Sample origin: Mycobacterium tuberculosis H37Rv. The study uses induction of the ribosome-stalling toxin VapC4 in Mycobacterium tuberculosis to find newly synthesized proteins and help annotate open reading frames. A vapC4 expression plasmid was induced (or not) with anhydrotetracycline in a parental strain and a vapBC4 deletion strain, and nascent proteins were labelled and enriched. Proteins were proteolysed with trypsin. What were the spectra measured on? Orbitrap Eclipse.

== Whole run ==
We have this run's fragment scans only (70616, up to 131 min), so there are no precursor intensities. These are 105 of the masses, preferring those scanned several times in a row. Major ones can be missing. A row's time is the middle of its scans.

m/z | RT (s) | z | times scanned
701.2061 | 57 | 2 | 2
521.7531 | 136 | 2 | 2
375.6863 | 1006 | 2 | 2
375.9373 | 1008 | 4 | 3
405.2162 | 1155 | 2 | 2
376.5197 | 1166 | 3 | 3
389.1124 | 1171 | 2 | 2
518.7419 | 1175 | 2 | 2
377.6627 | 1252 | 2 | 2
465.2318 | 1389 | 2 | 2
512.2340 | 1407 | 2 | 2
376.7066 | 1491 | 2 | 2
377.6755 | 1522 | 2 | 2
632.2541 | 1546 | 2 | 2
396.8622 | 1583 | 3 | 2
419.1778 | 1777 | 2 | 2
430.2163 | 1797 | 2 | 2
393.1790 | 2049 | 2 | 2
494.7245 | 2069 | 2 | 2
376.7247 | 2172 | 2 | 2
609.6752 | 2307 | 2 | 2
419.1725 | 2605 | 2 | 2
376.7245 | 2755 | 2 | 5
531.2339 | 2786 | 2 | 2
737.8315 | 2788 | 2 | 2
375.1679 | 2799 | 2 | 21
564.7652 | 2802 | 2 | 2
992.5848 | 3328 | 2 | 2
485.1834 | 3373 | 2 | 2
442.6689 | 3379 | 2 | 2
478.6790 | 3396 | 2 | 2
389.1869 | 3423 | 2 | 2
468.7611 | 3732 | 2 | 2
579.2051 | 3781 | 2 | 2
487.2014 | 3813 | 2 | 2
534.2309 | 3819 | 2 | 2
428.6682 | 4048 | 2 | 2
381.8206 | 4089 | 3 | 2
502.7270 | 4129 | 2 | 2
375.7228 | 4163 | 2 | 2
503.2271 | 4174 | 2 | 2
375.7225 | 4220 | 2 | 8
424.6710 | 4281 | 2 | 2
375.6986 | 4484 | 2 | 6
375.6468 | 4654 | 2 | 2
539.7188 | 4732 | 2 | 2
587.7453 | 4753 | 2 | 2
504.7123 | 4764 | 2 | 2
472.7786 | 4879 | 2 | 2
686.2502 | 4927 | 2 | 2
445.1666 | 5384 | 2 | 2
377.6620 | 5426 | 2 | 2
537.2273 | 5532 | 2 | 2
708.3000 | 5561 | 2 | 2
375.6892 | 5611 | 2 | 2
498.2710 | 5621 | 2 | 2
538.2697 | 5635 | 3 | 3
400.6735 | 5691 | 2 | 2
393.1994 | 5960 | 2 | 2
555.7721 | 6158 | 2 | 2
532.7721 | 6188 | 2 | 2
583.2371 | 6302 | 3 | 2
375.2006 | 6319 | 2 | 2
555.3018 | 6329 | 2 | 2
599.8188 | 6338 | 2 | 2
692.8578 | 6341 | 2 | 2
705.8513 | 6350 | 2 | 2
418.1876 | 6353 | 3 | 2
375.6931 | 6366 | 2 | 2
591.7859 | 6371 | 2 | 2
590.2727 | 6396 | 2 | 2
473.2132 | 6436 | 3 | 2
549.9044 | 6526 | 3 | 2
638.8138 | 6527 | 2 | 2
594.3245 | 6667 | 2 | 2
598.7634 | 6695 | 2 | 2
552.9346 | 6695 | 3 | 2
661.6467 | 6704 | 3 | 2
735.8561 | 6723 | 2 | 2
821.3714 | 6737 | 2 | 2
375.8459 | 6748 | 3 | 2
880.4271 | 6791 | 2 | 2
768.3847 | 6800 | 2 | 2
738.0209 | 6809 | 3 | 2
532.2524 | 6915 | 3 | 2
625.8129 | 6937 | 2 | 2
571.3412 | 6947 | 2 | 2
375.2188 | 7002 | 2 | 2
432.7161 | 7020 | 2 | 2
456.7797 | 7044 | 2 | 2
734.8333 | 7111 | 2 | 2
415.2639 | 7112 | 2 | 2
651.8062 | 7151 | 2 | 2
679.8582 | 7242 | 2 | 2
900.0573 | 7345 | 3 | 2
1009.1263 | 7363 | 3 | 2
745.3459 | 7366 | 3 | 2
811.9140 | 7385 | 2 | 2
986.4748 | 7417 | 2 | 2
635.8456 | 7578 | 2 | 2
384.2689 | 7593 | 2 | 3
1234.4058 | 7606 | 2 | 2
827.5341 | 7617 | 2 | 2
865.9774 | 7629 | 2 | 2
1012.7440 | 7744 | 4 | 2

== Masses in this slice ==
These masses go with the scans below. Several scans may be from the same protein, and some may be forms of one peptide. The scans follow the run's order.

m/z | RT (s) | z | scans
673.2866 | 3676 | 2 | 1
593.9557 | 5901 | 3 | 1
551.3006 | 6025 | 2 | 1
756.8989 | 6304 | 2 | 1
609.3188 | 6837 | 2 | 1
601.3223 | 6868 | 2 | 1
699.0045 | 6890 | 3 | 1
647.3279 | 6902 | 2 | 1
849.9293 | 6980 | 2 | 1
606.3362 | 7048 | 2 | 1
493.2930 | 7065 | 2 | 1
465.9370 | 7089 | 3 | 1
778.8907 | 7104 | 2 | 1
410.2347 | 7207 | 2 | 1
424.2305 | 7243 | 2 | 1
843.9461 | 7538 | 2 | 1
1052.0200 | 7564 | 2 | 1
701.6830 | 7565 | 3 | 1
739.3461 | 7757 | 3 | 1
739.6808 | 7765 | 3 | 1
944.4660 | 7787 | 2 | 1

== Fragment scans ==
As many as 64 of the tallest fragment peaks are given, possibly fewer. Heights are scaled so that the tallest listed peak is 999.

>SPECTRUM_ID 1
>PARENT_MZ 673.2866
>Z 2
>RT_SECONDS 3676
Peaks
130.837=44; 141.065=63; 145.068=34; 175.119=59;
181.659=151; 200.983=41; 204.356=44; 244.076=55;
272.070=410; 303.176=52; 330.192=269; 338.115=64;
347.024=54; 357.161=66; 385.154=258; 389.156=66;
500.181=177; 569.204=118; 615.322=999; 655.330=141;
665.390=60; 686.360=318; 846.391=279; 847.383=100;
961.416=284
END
Proposed peptides: {"C(+57.02)Q(-17.03)LDC(+57.02)APQTNR": "75%", "none of these": "25%"}
From: Putative non-heme bromoperoxidase BpoC (bpoC, P9WNH1), if the peptide is right
Marked peaks: 175.119 y1, 615.322 y5, 686.360 y6, 846.391 y7, 961.416 y8, 272.070 b2, 385.154 b3, 500.181 b4, 244.076 a2, 357.161 a3

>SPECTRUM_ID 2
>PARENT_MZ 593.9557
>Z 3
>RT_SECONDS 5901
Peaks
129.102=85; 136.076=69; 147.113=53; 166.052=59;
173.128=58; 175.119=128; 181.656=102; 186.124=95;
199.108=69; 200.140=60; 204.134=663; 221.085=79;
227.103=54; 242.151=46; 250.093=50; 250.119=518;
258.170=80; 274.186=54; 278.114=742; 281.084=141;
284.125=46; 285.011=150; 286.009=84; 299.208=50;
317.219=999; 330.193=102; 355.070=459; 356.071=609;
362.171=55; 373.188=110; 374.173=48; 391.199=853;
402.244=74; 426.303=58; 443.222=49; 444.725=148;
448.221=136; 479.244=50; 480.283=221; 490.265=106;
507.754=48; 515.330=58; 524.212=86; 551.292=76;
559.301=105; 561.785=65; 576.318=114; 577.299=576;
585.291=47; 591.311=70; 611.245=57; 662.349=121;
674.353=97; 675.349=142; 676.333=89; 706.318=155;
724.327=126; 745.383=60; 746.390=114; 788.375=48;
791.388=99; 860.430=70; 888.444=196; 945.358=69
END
Proposed peptides: {"(+42.01)-SEHQSLPAPEASTEVR": "90%"}
From: Myo-inositol-1-phosphate synthase (ino1, A0A0U0QZL1)
Marked peaks: 175.119 y1, 274.186 y2, 591.311 y5, 662.349 y6, 791.388 y7, 888.444 y8, 444.725 y8 2+, 524.212 b4, 611.245 b5, 724.327 b6, 706.318 b6-H2O

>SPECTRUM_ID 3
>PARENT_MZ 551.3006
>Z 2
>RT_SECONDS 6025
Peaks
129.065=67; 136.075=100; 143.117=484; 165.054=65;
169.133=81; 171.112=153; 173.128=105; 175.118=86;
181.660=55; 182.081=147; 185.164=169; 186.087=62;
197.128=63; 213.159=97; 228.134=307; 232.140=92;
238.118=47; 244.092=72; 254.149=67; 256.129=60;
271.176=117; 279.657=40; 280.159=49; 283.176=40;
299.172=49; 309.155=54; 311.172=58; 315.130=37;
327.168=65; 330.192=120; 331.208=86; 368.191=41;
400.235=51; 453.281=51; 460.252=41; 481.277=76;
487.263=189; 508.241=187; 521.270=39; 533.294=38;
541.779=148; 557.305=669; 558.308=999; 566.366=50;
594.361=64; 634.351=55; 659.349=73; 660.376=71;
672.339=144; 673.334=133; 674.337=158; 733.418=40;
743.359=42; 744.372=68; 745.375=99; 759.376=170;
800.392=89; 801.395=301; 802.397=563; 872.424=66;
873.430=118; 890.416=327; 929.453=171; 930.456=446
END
Proposed peptides: {"GIGGPVIPASAY": "70%", "none of these": "30%"}
From: Myo-inositol-1-phosphate synthase (ino1, A0A0U0QZL1), if the peptide is right
Marked peaks: 182.081 y1, 508.241 y5, 171.112 b2, 228.134 b3, 481.277 b6, 594.361 b7, 143.117 a2, 453.281 a6, 566.366 a7, 136.075 immonium Y

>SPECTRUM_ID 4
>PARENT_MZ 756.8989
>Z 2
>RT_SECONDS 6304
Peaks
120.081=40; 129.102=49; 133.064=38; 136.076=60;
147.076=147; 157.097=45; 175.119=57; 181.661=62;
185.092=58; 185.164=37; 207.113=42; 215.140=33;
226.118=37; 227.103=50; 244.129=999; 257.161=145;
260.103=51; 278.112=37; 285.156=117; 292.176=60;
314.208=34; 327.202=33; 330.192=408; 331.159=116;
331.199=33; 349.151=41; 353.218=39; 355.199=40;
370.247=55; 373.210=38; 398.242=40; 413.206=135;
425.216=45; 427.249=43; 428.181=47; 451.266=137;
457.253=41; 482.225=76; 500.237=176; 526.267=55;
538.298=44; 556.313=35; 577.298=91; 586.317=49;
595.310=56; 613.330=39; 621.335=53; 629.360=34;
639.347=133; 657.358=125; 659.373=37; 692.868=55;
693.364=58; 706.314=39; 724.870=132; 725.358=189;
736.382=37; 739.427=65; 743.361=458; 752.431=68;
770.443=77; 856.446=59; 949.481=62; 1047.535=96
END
Proposed peptides: {"AGGVITSALPSLDSPQ": "99%"}
From: Prephenate dehydrogenase (tyrA, O69721)
Marked peaks: 147.076 y1, 244.129 y2, 331.159 y3, 743.361 y7, 856.446 y8, 285.156 b4, 398.242 b5, 586.317 b7, 657.358 b8, 770.443 b9, 226.118 y2-H2O, 227.103 y2-NH3, 428.181 y4-H2O, 725.358 y7-H2O, 639.347 b8-H2O, 752.431 b9-H2O, 257.161 a4, 370.247 a5, 629.360 a8, 129.102 GV-CO internal, 157.097 GV internal, 185.092 PS internal, 215.140 IT internal, 314.208 VIT internal, 327.202 GGVI internal, 373.210 ITSA internal, 413.206 PSLD internal, 500.237 PSLDS internal

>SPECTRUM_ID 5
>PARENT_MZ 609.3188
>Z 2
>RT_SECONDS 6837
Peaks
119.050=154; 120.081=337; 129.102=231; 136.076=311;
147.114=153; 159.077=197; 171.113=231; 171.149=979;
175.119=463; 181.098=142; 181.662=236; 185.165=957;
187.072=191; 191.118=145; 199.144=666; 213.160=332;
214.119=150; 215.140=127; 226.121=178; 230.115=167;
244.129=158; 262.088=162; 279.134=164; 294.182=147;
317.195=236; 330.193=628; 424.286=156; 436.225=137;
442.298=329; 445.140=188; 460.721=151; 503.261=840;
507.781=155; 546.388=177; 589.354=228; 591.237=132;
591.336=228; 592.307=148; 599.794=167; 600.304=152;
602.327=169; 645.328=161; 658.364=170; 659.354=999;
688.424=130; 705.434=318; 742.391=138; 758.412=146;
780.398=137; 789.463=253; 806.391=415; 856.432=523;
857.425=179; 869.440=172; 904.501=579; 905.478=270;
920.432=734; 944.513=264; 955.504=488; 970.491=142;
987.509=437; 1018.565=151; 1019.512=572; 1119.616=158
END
Proposed peptides: {"VVVNM(+15.99)GVGEAAR": "99%"}
From: Large ribosomal subunit protein uL5 (rplE, P9WH83)
Marked peaks: 175.119 y1, 317.195 y3, 503.261 y5, 602.327 y6, 659.354 y7, 806.391 y8, 920.432 y9, 460.721 y9 2+, 1019.512 y10, 199.144 b2, 742.391 y8-CH4SO, 856.432 y9-CH4SO, 955.504 y10-CH4SO, 171.149 a2, 214.119 GVG internal

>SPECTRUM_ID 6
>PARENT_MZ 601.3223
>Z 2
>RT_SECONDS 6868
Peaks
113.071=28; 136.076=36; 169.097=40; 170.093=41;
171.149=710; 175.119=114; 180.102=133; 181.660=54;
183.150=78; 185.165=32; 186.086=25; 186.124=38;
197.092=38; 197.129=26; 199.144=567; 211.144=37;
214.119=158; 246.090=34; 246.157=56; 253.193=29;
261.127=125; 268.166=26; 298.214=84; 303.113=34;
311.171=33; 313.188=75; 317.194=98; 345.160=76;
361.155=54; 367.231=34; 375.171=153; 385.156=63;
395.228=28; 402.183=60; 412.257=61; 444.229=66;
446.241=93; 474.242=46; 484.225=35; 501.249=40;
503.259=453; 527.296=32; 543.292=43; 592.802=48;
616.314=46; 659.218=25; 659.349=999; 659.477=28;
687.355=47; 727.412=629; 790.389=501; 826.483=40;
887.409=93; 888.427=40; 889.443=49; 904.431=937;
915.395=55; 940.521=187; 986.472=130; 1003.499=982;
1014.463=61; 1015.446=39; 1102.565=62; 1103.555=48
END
Compared with scan 5, this peptide measures about 15.99 Da lighter. Shared peaks include scan 5's b2, y1, y3, y5 and y7. Moved by the same mass: scan 5's y8 to 790.389, y9 to 904.431, y10 to 1003.499.
Proposed peptides: {"VVVNMGVGEAAR": "99%"}
From: Large ribosomal subunit protein uL5 (rplE, P9WH83)
Marked peaks: 175.119 y1, 246.157 y2, 317.194 y3, 446.241 y4, 503.259 y5, 659.349 y7, 790.389 y8, 904.431 y9, 1003.499 y10, 1102.565 y11, 199.144 b2, 298.214 b3, 412.257 b4, 543.292 b5, 887.409 y9-NH3, 986.472 y10-NH3, 395.228 b4-NH3, 171.149 a2, 186.124 VN-CO internal, 214.119 VN internal, 246.090 NM internal, 303.113 NMG internal, 313.188 VVN internal, 345.160 VNM internal, 402.183 VNMG internal, 444.229 VVNM internal

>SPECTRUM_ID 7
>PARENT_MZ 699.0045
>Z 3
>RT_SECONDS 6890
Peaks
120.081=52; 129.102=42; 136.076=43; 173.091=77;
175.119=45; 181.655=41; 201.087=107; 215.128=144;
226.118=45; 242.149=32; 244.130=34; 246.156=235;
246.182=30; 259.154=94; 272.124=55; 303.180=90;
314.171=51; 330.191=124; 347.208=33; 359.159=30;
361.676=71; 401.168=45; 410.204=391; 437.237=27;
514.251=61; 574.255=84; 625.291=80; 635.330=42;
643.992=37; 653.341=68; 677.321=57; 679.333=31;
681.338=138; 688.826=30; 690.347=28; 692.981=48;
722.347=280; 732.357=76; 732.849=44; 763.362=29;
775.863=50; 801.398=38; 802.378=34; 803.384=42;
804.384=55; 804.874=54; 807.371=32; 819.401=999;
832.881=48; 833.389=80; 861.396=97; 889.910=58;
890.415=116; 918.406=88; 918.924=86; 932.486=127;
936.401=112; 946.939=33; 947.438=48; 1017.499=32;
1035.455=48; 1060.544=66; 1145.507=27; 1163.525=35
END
Proposed peptides: {"AEAELYDSGVQLPPTYDAR": "99%"}
From: Putative non-heme bromoperoxidase BpoC (bpoC, P9WNH1)
Marked peaks: 175.119 y1, 246.156 y2, 625.291 y5, 722.347 y6, 361.676 y6 2+, 819.401 y7, 410.204 y7 2+, 932.486 y8, 1060.544 y9, 201.087 b2, 272.124 b3, 401.168 b4, 514.251 b5, 677.321 b6, 936.401 b9, 1035.455 b10, 1163.525 b11, 801.398 y7-H2O, 802.378 y7-NH3, 1145.507 b11-H2O, 173.091 a2, 244.130 a3, 242.149 QL internal, 314.171 AEL internal, 359.159 DSGV internal, 574.255 PPTYD internal, 136.076 immonium Y

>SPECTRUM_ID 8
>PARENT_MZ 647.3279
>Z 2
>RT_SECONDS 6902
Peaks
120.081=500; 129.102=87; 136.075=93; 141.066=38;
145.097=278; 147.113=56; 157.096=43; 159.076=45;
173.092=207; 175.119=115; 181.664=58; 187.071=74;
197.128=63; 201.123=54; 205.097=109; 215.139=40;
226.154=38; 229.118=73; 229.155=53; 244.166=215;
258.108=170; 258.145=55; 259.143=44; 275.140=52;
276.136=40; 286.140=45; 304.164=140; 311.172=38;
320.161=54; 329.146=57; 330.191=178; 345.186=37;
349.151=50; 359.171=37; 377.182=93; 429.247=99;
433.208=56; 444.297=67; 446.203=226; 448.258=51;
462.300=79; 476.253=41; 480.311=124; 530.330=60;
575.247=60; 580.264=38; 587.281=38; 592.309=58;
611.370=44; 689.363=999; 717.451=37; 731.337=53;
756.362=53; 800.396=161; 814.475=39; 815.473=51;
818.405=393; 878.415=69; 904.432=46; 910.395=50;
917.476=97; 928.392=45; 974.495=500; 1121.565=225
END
Proposed peptides: {"TAFGVEPYGQPK": "99%"}
From: Haloalkane dehalogenase 3 (dhaA, P9WMR9)
Marked peaks: 147.113 y1, 244.166 y2, 429.247 y4, 592.309 y5, 689.363 y6, 345.186 y6 2+, 818.405 y7, 917.476 y8, 974.495 y9, 1121.565 y10, 173.092 b2, 320.161 b3, 377.182 b4, 476.253 b5, 129.102 y1-H2O, 226.154 y2-H2O, 800.396 y7-H2O, 359.171 b4-H2O, 587.281 b6-H2O, 145.097 a2, 448.258 a5, 157.096 GV internal, 201.123 VE-CO internal, 205.097 FG internal, 229.118 VE internal, 276.136 AFG internal, 286.140 GVE internal, 304.164 FGV internal, 349.151 YGQ internal, 433.208 FGVE internal, 446.203 PYGQ internal, 120.081 immonium F, 136.075 immonium Y

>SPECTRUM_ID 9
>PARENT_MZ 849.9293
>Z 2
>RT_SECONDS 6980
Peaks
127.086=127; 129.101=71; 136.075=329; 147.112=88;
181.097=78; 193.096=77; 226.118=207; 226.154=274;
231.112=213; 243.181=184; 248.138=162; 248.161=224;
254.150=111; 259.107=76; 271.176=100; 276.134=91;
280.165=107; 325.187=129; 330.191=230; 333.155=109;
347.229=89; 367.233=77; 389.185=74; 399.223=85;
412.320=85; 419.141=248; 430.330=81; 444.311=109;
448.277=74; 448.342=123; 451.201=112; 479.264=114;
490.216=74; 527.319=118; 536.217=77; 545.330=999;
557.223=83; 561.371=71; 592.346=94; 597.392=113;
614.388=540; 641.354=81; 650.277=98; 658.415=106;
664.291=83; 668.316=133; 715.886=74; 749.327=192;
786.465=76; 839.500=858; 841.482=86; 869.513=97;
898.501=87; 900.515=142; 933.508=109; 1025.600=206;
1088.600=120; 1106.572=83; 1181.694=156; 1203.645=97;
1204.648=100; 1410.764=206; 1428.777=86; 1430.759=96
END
Proposed peptides: {"QFGYGNVM(+15.99)QIPTVTK": "99%"}
From: Large ribosomal subunit protein uL5 (rplE, P9WH83)
Marked peaks: 147.112 y1, 248.161 y2, 347.229 y3, 448.277 y4, 545.330 y5, 658.415 y6, 786.465 y7, 933.508 y8, 1203.645 y11, 276.134 b2, 333.155 b3, 129.101 y1-H2O, 527.319 y5-H2O, 869.513 y8-CH4SO, 259.107 b2-NH3, 536.217 b5-NH3, 749.327 b7-NH3, 248.138 a2, 389.185 M(+15.99)QI internal, 399.223 PTVT internal, 136.075 immonium Y, 1204.648 y11 13C
Likely also present: STDDVGVSVPGAPGVLTK (2+, m/z 849.95): 419.141 b4, 614.388 y6, 839.500 y9, 1025.600 y11, 1181.694 y13

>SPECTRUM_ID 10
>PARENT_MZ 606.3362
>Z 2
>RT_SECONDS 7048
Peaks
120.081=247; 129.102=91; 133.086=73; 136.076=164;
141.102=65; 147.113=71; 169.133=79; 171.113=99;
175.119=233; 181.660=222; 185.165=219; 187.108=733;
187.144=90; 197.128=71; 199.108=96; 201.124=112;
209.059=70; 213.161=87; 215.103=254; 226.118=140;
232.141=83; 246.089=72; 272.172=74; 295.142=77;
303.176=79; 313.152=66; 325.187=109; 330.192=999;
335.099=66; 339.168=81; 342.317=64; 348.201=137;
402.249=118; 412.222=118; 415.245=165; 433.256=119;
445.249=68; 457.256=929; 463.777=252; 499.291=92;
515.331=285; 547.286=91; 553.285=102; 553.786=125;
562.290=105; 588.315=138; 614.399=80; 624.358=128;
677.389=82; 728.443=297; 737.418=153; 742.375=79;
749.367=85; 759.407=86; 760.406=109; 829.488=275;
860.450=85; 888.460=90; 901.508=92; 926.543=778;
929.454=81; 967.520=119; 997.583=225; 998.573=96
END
Proposed peptides: {"DVAPTNVIVQR": "90%"}
From: Myo-inositol-1-phosphate synthase (ino1, A0A0U0QZL1)
Marked peaks: 175.119 y1, 303.176 y2, 402.249 y3, 515.331 y4, 614.399 y5, 728.443 y6, 829.488 y7, 415.245 y7 2+, 926.543 y8, 463.777 y8 2+, 997.583 y9, 499.291 y9 2+, 215.103 b2, 187.108 a2, 295.142 PTN-H2O internal, 313.152 PTN internal, 412.222 PTNV internal

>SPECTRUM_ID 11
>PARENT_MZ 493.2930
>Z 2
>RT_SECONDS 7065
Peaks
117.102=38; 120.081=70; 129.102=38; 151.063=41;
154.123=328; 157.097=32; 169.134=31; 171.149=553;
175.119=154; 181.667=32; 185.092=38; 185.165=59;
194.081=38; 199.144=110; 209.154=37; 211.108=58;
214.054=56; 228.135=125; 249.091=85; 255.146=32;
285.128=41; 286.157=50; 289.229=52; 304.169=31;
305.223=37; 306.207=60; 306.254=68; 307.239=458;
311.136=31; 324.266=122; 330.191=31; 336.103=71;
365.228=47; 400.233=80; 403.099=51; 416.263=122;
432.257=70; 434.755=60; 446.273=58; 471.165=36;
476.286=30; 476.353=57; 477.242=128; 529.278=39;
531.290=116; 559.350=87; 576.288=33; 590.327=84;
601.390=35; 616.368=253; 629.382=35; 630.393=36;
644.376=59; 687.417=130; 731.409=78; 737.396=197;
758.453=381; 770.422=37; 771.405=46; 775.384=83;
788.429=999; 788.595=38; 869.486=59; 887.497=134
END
Proposed peptides: {"VQAGAISALR": "99%"}
From: Myo-inositol-1-phosphate synthase (ino1, A0A0U0QZL1)
Marked peaks: 175.119 y1, 446.273 y4, 630.393 y6, 687.417 y7, 758.453 y8, 228.135 b2, 869.486 y9-NH3, 434.755 y9-H2O 2+, 211.108 b2-NH3
Likely also present: VVGSLDLQR (2+, m/z 493.79): 199.144 b2, 416.263 y3, 531.290 y4, 644.376 y5, 731.409 y6, 788.429 y7, 887.497 y8

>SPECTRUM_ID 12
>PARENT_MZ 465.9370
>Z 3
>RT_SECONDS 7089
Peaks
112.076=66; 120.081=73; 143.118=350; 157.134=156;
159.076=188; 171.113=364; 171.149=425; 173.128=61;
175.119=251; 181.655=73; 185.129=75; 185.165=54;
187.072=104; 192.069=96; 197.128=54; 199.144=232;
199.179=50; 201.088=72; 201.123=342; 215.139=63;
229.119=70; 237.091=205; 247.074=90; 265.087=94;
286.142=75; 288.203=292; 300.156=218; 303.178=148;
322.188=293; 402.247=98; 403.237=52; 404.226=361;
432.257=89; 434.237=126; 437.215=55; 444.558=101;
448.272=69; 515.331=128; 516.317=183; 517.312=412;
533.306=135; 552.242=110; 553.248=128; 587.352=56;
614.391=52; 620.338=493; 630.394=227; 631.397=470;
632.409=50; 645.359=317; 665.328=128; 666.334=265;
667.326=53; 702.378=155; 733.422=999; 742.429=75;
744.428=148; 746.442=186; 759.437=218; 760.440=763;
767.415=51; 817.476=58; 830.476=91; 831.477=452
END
Against scan 10, the neutral mass is about 184.13 Da heavier. Recurring here: scan 10's y1, y2, y3 and y4.
Proposed peptides: {"IADVAPTNVIVQR": "90%"}
From: Myo-inositol-1-phosphate synthase (ino1, A0A0U0QZL1)
Marked peaks: 175.119 y1, 303.178 y2, 402.247 y3, 515.331 y4, 185.129 b2, 300.156 b3, 157.134 a2
Likely also present: VAELITGAR (2+, m/z 465.27): 171.113 b2, 404.226 y4, 517.312 y5, 630.394 y6, 759.437 y7, 830.476 y8

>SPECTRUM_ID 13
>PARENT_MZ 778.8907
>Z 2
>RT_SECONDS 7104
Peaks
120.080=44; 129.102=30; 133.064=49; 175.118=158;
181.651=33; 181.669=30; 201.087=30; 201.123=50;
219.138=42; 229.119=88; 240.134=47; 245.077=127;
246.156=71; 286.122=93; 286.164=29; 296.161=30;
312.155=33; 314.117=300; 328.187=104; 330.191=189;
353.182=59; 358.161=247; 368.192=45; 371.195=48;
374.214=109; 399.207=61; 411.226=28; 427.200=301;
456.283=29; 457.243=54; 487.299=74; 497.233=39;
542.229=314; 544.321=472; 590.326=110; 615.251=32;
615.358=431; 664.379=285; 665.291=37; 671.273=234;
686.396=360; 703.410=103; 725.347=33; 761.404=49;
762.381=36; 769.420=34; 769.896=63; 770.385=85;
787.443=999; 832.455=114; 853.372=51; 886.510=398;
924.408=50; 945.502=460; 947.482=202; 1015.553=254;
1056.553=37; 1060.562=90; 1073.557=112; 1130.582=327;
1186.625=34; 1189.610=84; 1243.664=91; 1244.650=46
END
Proposed peptides: {"C(+39.99)AVLDEVTAAGLQAR": "70%", "none of these": "30%"}
From: Prephenate dehydrogenase (tyrA, O69721), if the peptide is right
Marked peaks: 175.118 y1, 246.156 y2, 374.214 y3, 487.299 y4, 544.321 y5, 615.358 y6, 686.396 y7, 787.443 y8, 886.510 y9, 1015.553 y10, 1130.582 y11, 1243.664 y12, 314.117 b3, 427.200 b4, 542.229 b5, 671.273 b6, 853.372 b8-H2O, 924.408 b9-H2O, 286.122 a3, 399.207 a4, 770.385 p-NH3 2+, 201.123 VT internal, 229.119 LD internal, 245.077 DE internal, 328.187 VLD internal, 358.161 LDE internal

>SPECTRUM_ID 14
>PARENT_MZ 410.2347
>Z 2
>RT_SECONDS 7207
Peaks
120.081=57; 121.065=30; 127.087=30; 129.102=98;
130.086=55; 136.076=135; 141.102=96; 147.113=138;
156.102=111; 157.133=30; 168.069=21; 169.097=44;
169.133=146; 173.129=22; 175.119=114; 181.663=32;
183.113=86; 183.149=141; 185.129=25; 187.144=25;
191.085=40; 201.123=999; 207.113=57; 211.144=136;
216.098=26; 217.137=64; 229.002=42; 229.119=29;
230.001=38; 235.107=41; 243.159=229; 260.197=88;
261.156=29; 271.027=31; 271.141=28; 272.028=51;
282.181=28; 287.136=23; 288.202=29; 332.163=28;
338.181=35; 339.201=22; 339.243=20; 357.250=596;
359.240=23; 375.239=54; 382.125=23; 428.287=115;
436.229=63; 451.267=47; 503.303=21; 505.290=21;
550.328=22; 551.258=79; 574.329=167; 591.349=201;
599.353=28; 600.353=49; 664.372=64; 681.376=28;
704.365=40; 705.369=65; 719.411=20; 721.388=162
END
Proposed peptides: {"DIYAPLK": "98%"}
From: Pyruvate dehydrogenase E1 component (aceE, P9WIS9)
Marked peaks: 147.113 y1, 260.197 y2, 357.250 y3, 428.287 y4, 591.349 y5, 229.119 b2, 129.102 y1-H2O, 130.086 y1-NH3, 574.329 y5-NH3, 201.123 a2, 141.102 AP-CO internal, 169.097 AP internal, 183.149 PL-CO internal, 207.113 YA-CO internal, 211.144 PL internal, 235.107 YA internal, 282.181 APL internal, 332.163 YAP internal, 136.076 immonium Y

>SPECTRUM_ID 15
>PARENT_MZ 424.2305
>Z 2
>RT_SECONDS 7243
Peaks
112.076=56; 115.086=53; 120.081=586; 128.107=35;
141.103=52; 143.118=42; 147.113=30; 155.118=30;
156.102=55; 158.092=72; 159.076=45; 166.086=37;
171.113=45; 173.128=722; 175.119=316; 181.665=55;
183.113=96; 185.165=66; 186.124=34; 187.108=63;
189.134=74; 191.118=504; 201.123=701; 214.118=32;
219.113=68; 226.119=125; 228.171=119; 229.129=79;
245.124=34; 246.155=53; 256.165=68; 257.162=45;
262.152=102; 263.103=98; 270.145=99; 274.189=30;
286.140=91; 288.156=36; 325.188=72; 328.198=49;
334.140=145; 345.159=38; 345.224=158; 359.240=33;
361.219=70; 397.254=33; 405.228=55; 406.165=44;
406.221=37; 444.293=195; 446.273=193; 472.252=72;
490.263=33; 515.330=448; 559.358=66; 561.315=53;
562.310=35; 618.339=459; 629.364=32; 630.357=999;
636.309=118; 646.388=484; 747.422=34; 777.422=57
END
Proposed peptides: {"DIGGVMVR with an M+1 precursor": "95%"}
From: ESX-1 secretion-associated protein EspG1 (espG1, P96210)
Marked peaks: 175.119 y1, 274.189 y2, 405.228 y3, 561.315 y5, 618.339 y6, 286.140 b3, 158.092 y1-NH3, 257.162 y2-NH3, 201.123 a2, 214.118 GGV internal, 345.159 GGVM internal

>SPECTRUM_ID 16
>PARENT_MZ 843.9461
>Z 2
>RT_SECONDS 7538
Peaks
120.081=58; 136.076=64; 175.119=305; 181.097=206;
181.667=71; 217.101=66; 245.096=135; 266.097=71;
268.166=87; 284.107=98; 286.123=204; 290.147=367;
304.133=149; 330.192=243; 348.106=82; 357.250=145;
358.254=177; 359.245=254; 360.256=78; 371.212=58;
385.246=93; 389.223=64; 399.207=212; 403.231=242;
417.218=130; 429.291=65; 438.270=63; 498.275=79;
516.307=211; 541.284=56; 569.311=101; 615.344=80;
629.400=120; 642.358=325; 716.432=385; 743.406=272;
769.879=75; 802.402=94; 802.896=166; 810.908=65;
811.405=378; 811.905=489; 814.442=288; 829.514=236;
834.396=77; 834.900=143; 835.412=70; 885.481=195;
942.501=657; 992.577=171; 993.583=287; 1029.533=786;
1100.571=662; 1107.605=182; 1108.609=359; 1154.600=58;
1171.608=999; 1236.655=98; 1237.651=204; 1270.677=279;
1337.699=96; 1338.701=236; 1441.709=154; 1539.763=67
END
Proposed peptides: {"MATLVAASGAATPADAIR": "99%"}
From: Probable transcriptional regulatory protein (Rv0078, O53623)
Marked peaks: 175.119 y1, 642.358 y6, 743.406 y7, 814.442 y8, 885.481 y9, 942.501 y10, 1029.533 y11, 1100.571 y12, 1171.608 y13, 1270.677 y14, 304.133 b3, 417.218 b4, 286.123 b3-H2O, 399.207 b4-H2O, 498.275 b5-H2O, 569.311 b6-H2O, 389.223 a4, 385.246 ATLV internal

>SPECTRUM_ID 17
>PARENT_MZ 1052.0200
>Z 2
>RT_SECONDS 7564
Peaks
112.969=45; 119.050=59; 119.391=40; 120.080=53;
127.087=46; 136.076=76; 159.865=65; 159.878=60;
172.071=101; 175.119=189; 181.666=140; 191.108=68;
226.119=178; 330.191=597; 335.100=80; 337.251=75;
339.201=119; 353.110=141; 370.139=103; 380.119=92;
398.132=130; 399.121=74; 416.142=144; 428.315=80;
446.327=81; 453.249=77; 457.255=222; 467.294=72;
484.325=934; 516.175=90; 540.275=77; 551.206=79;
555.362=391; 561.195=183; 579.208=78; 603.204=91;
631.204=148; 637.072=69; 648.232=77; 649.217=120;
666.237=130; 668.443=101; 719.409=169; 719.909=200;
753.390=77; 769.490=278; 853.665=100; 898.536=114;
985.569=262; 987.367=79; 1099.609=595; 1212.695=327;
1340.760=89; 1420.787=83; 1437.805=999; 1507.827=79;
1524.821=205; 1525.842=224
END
Proposed peptides: {"EDGNYSPQLNSETLAPVLR": "99%"}
From: Myo-inositol-1-phosphate synthase (ino1, A0A0U0QZL1)
Marked peaks: 175.119 y1, 484.325 y4, 555.362 y5, 668.443 y6, 769.490 y7, 898.536 y8, 985.569 y9, 1099.609 y10, 1212.695 y11, 1340.760 y12, 1437.805 y13, 719.409 y13 2+, 416.142 b4, 579.208 b5, 666.237 b6, 467.294 y4-NH3, 1420.787 y13-NH3, 1507.827 y14-NH3, 398.132 b4-H2O, 561.195 b5-H2O, 648.232 b6-H2O, 649.217 b6-NH3, 551.206 a5, 172.071 GN internal, 226.119 PQ internal, 339.201 PQL internal, 453.249 PQLN internal, 540.275 PQLNS internal, 136.076 immonium Y, 719.909 y13 2+ 13C

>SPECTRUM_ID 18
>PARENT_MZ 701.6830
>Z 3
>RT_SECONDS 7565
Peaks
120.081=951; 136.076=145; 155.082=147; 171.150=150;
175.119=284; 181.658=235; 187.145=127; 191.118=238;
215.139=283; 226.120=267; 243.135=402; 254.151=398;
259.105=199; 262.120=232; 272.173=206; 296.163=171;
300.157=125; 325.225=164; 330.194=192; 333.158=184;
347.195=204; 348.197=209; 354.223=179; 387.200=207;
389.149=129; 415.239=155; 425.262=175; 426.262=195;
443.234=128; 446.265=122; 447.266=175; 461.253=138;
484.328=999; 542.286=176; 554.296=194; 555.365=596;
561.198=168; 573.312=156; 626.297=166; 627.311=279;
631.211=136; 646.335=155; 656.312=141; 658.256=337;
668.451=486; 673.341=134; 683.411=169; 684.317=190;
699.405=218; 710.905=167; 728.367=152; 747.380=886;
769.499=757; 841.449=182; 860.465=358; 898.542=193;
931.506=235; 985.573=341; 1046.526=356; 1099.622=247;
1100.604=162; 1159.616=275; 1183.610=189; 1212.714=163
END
Same neutral mass as scan 17, at another charge and at about the same time. The peaks in common include scan 17's y4, y5, y6, y7, y8, y9, y10 and y11.
Proposed peptides: {"EDGNYSPQLNSETLAPVLR": "99%"}
From: Myo-inositol-1-phosphate synthase (ino1, A0A0U0QZL1)
Marked peaks: 175.119 y1, 484.328 y4, 555.365 y5, 668.451 y6, 769.499 y7, 898.542 y8, 985.573 y9, 1099.622 y10, 1212.714 y11, 710.905 y13-NH3 2+, 561.198 b5-H2O, 136.076 immonium Y

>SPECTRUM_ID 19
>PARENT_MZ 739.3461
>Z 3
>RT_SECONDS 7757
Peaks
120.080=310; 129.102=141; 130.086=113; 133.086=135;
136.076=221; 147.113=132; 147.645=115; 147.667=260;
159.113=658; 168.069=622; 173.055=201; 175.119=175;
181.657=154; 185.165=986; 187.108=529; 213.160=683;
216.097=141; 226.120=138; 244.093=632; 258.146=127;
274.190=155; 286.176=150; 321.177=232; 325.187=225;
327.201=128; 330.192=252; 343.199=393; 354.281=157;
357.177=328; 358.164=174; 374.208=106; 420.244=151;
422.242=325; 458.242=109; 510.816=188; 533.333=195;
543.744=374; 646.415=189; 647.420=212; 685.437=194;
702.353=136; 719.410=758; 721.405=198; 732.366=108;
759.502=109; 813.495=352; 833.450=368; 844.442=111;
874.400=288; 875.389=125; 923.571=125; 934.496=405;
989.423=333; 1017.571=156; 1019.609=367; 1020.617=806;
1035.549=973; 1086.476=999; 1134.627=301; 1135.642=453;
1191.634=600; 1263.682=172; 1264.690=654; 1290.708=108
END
Proposed peptides: {"DGALVNLMNTTPDGDYQTYK": "90%"}
From: Pyruvate dehydrogenase E1 component (aceE, P9WIS9)
Marked peaks: 147.113 y1, 702.353 y5, 874.400 y7, 989.423 y8, 1086.476 y9, 543.744 y9 2+, 173.055 b2, 244.093 b3, 357.177 b4, 129.102 y1-H2O, 130.086 y1-NH3, 216.097 a3, 136.076 immonium Y
Likely also present: SVVGVTTNPSIFQK (2+, m/z 738.91): 187.108 b2, 286.176 b3, 343.199 b4, 422.242 y3, 719.410 y6, 833.450 y7, 934.496 y8, 1035.549 y9, 1191.634 y11, 1290.708 y12

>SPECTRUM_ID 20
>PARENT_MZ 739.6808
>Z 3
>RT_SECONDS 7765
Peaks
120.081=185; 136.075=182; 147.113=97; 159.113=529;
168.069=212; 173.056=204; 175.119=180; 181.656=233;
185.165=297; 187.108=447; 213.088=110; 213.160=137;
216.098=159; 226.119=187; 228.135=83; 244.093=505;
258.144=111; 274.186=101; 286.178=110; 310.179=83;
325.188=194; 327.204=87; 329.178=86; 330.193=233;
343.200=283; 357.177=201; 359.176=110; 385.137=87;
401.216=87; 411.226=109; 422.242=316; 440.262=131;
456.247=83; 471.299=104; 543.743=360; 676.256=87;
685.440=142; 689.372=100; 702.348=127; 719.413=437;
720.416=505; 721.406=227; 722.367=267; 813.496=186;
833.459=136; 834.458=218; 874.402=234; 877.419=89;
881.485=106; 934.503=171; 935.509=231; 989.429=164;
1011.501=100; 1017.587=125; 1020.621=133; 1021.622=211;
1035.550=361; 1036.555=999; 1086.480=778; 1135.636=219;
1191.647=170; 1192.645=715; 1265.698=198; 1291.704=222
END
Proposed peptides: {"DGALVNLMNTTPDGDYQTYK with an M+1 precursor": "99%"}
From: Pyruvate dehydrogenase E1 component (aceE, P9WIS9)
Marked peaks: 147.113 y1, 310.179 y2, 411.226 y3, 702.348 y5, 874.402 y7, 989.429 y8, 1086.480 y9, 543.743 y9 2+, 173.056 b2, 244.093 b3, 357.177 b4, 456.247 b5, 1011.501 b10-H2O, 216.098 a3, 327.204 LVN internal, 359.176 NLM internal, 385.137 PDGD internal, 676.256 PDGDYQ internal, 136.075 immonium Y

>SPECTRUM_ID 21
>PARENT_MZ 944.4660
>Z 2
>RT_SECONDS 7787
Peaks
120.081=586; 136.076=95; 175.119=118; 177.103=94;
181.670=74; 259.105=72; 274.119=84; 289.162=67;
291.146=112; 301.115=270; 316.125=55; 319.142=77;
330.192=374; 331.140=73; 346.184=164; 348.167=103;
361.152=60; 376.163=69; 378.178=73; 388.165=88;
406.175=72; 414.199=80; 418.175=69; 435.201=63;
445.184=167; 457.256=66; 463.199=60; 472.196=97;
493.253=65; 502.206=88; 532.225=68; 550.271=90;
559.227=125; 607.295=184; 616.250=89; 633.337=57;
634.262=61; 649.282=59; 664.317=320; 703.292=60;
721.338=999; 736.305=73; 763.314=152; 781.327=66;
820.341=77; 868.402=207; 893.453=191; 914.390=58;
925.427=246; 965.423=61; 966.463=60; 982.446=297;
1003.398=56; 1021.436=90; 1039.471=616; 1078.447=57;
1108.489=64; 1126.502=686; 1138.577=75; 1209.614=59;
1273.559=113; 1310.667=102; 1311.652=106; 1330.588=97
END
Proposed peptides: {"N(+0.98)GQLYTAVDADLMLAYK with an M+1 precursor": "50%", "EYDETRRLFAGGGFGGR": "20%", "none of these": "30%"}
From: Pyruvate dehydrogenase E1 component (aceE, P9WIS9), if the peptide is right
Marked peaks for the leading candidate: 1138.577 y10, 1209.614 y11, 1310.667 y12, 301.115 b3, 414.199 b4, 136.076 immonium Y

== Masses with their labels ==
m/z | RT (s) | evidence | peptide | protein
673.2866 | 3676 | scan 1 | C(+57.02)Q(-17.03)LDC(+57.02)APQTNR (uncertain) | bpoC, if the peptide is right
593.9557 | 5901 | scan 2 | (+42.01)-SEHQSLPAPEASTEVR | ino1
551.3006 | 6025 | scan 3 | GIGGPVIPASAY (uncertain) | ino1, if the peptide is right
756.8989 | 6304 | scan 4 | AGGVITSALPSLDSPQ | tyrA
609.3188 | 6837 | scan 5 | VVVNM(+15.99)GVGEAAR | rplE
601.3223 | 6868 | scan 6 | VVVNMGVGEAAR | rplE
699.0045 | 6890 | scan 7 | AEAELYDSGVQLPPTYDAR | bpoC
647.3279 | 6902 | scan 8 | TAFGVEPYGQPK | dhaA
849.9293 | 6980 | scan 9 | QFGYGNVM(+15.99)QIPTVTK | rplE
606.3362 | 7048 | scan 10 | DVAPTNVIVQR | ino1
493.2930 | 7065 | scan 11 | VQAGAISALR | ino1
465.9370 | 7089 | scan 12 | IADVAPTNVIVQR | ino1
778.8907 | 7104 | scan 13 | C(+39.99)AVLDEVTAAGLQAR (uncertain) | tyrA, if the peptide is right
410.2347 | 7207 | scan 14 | DIYAPLK | aceE
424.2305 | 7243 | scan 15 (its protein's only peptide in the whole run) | DIGGVMVR with an M+1 precursor | espG1 (rests on one peptide)
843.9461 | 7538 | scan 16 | MATLVAASGAATPADAIR | Probable transcriptional regulatory protein (O53623)
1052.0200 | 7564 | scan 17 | EDGNYSPQLNSETLAPVLR | ino1
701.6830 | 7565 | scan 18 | EDGNYSPQLNSETLAPVLR | ino1
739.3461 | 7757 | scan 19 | DGALVNLMNTTPDGDYQTYK | aceE
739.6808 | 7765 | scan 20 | DGALVNLMNTTPDGDYQTYK with an M+1 precursor | aceE
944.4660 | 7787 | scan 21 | N(+0.98)GQLYTAVDADLMLAYK with an M+1 precursor (only a guess) | aceE, if the peptide is right

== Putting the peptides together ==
- Scans 2, 10, 11, 12, 17 and 18: 5 peptides of Myo-inositol-1-phosphate synthase (ino1, A0A0U0QZL1). These scans cover residues 2-17, 93-105, 429-438 and 485-503 of its 692 residues. Scan 3 may belong here too.
- Scans 5, 6 and 9: 2 peptides of Large ribosomal subunit protein uL5 (rplE, P9WH83). These scans cover residues 26-52 of its 187 residues.
- Scans 14, 19 and 20: 2 peptides of Pyruvate dehydrogenase E1 component (aceE, P9WIS9). These scans cover residues 337-356 and 512-518 of its 930 residues. Scan 21 may belong here too.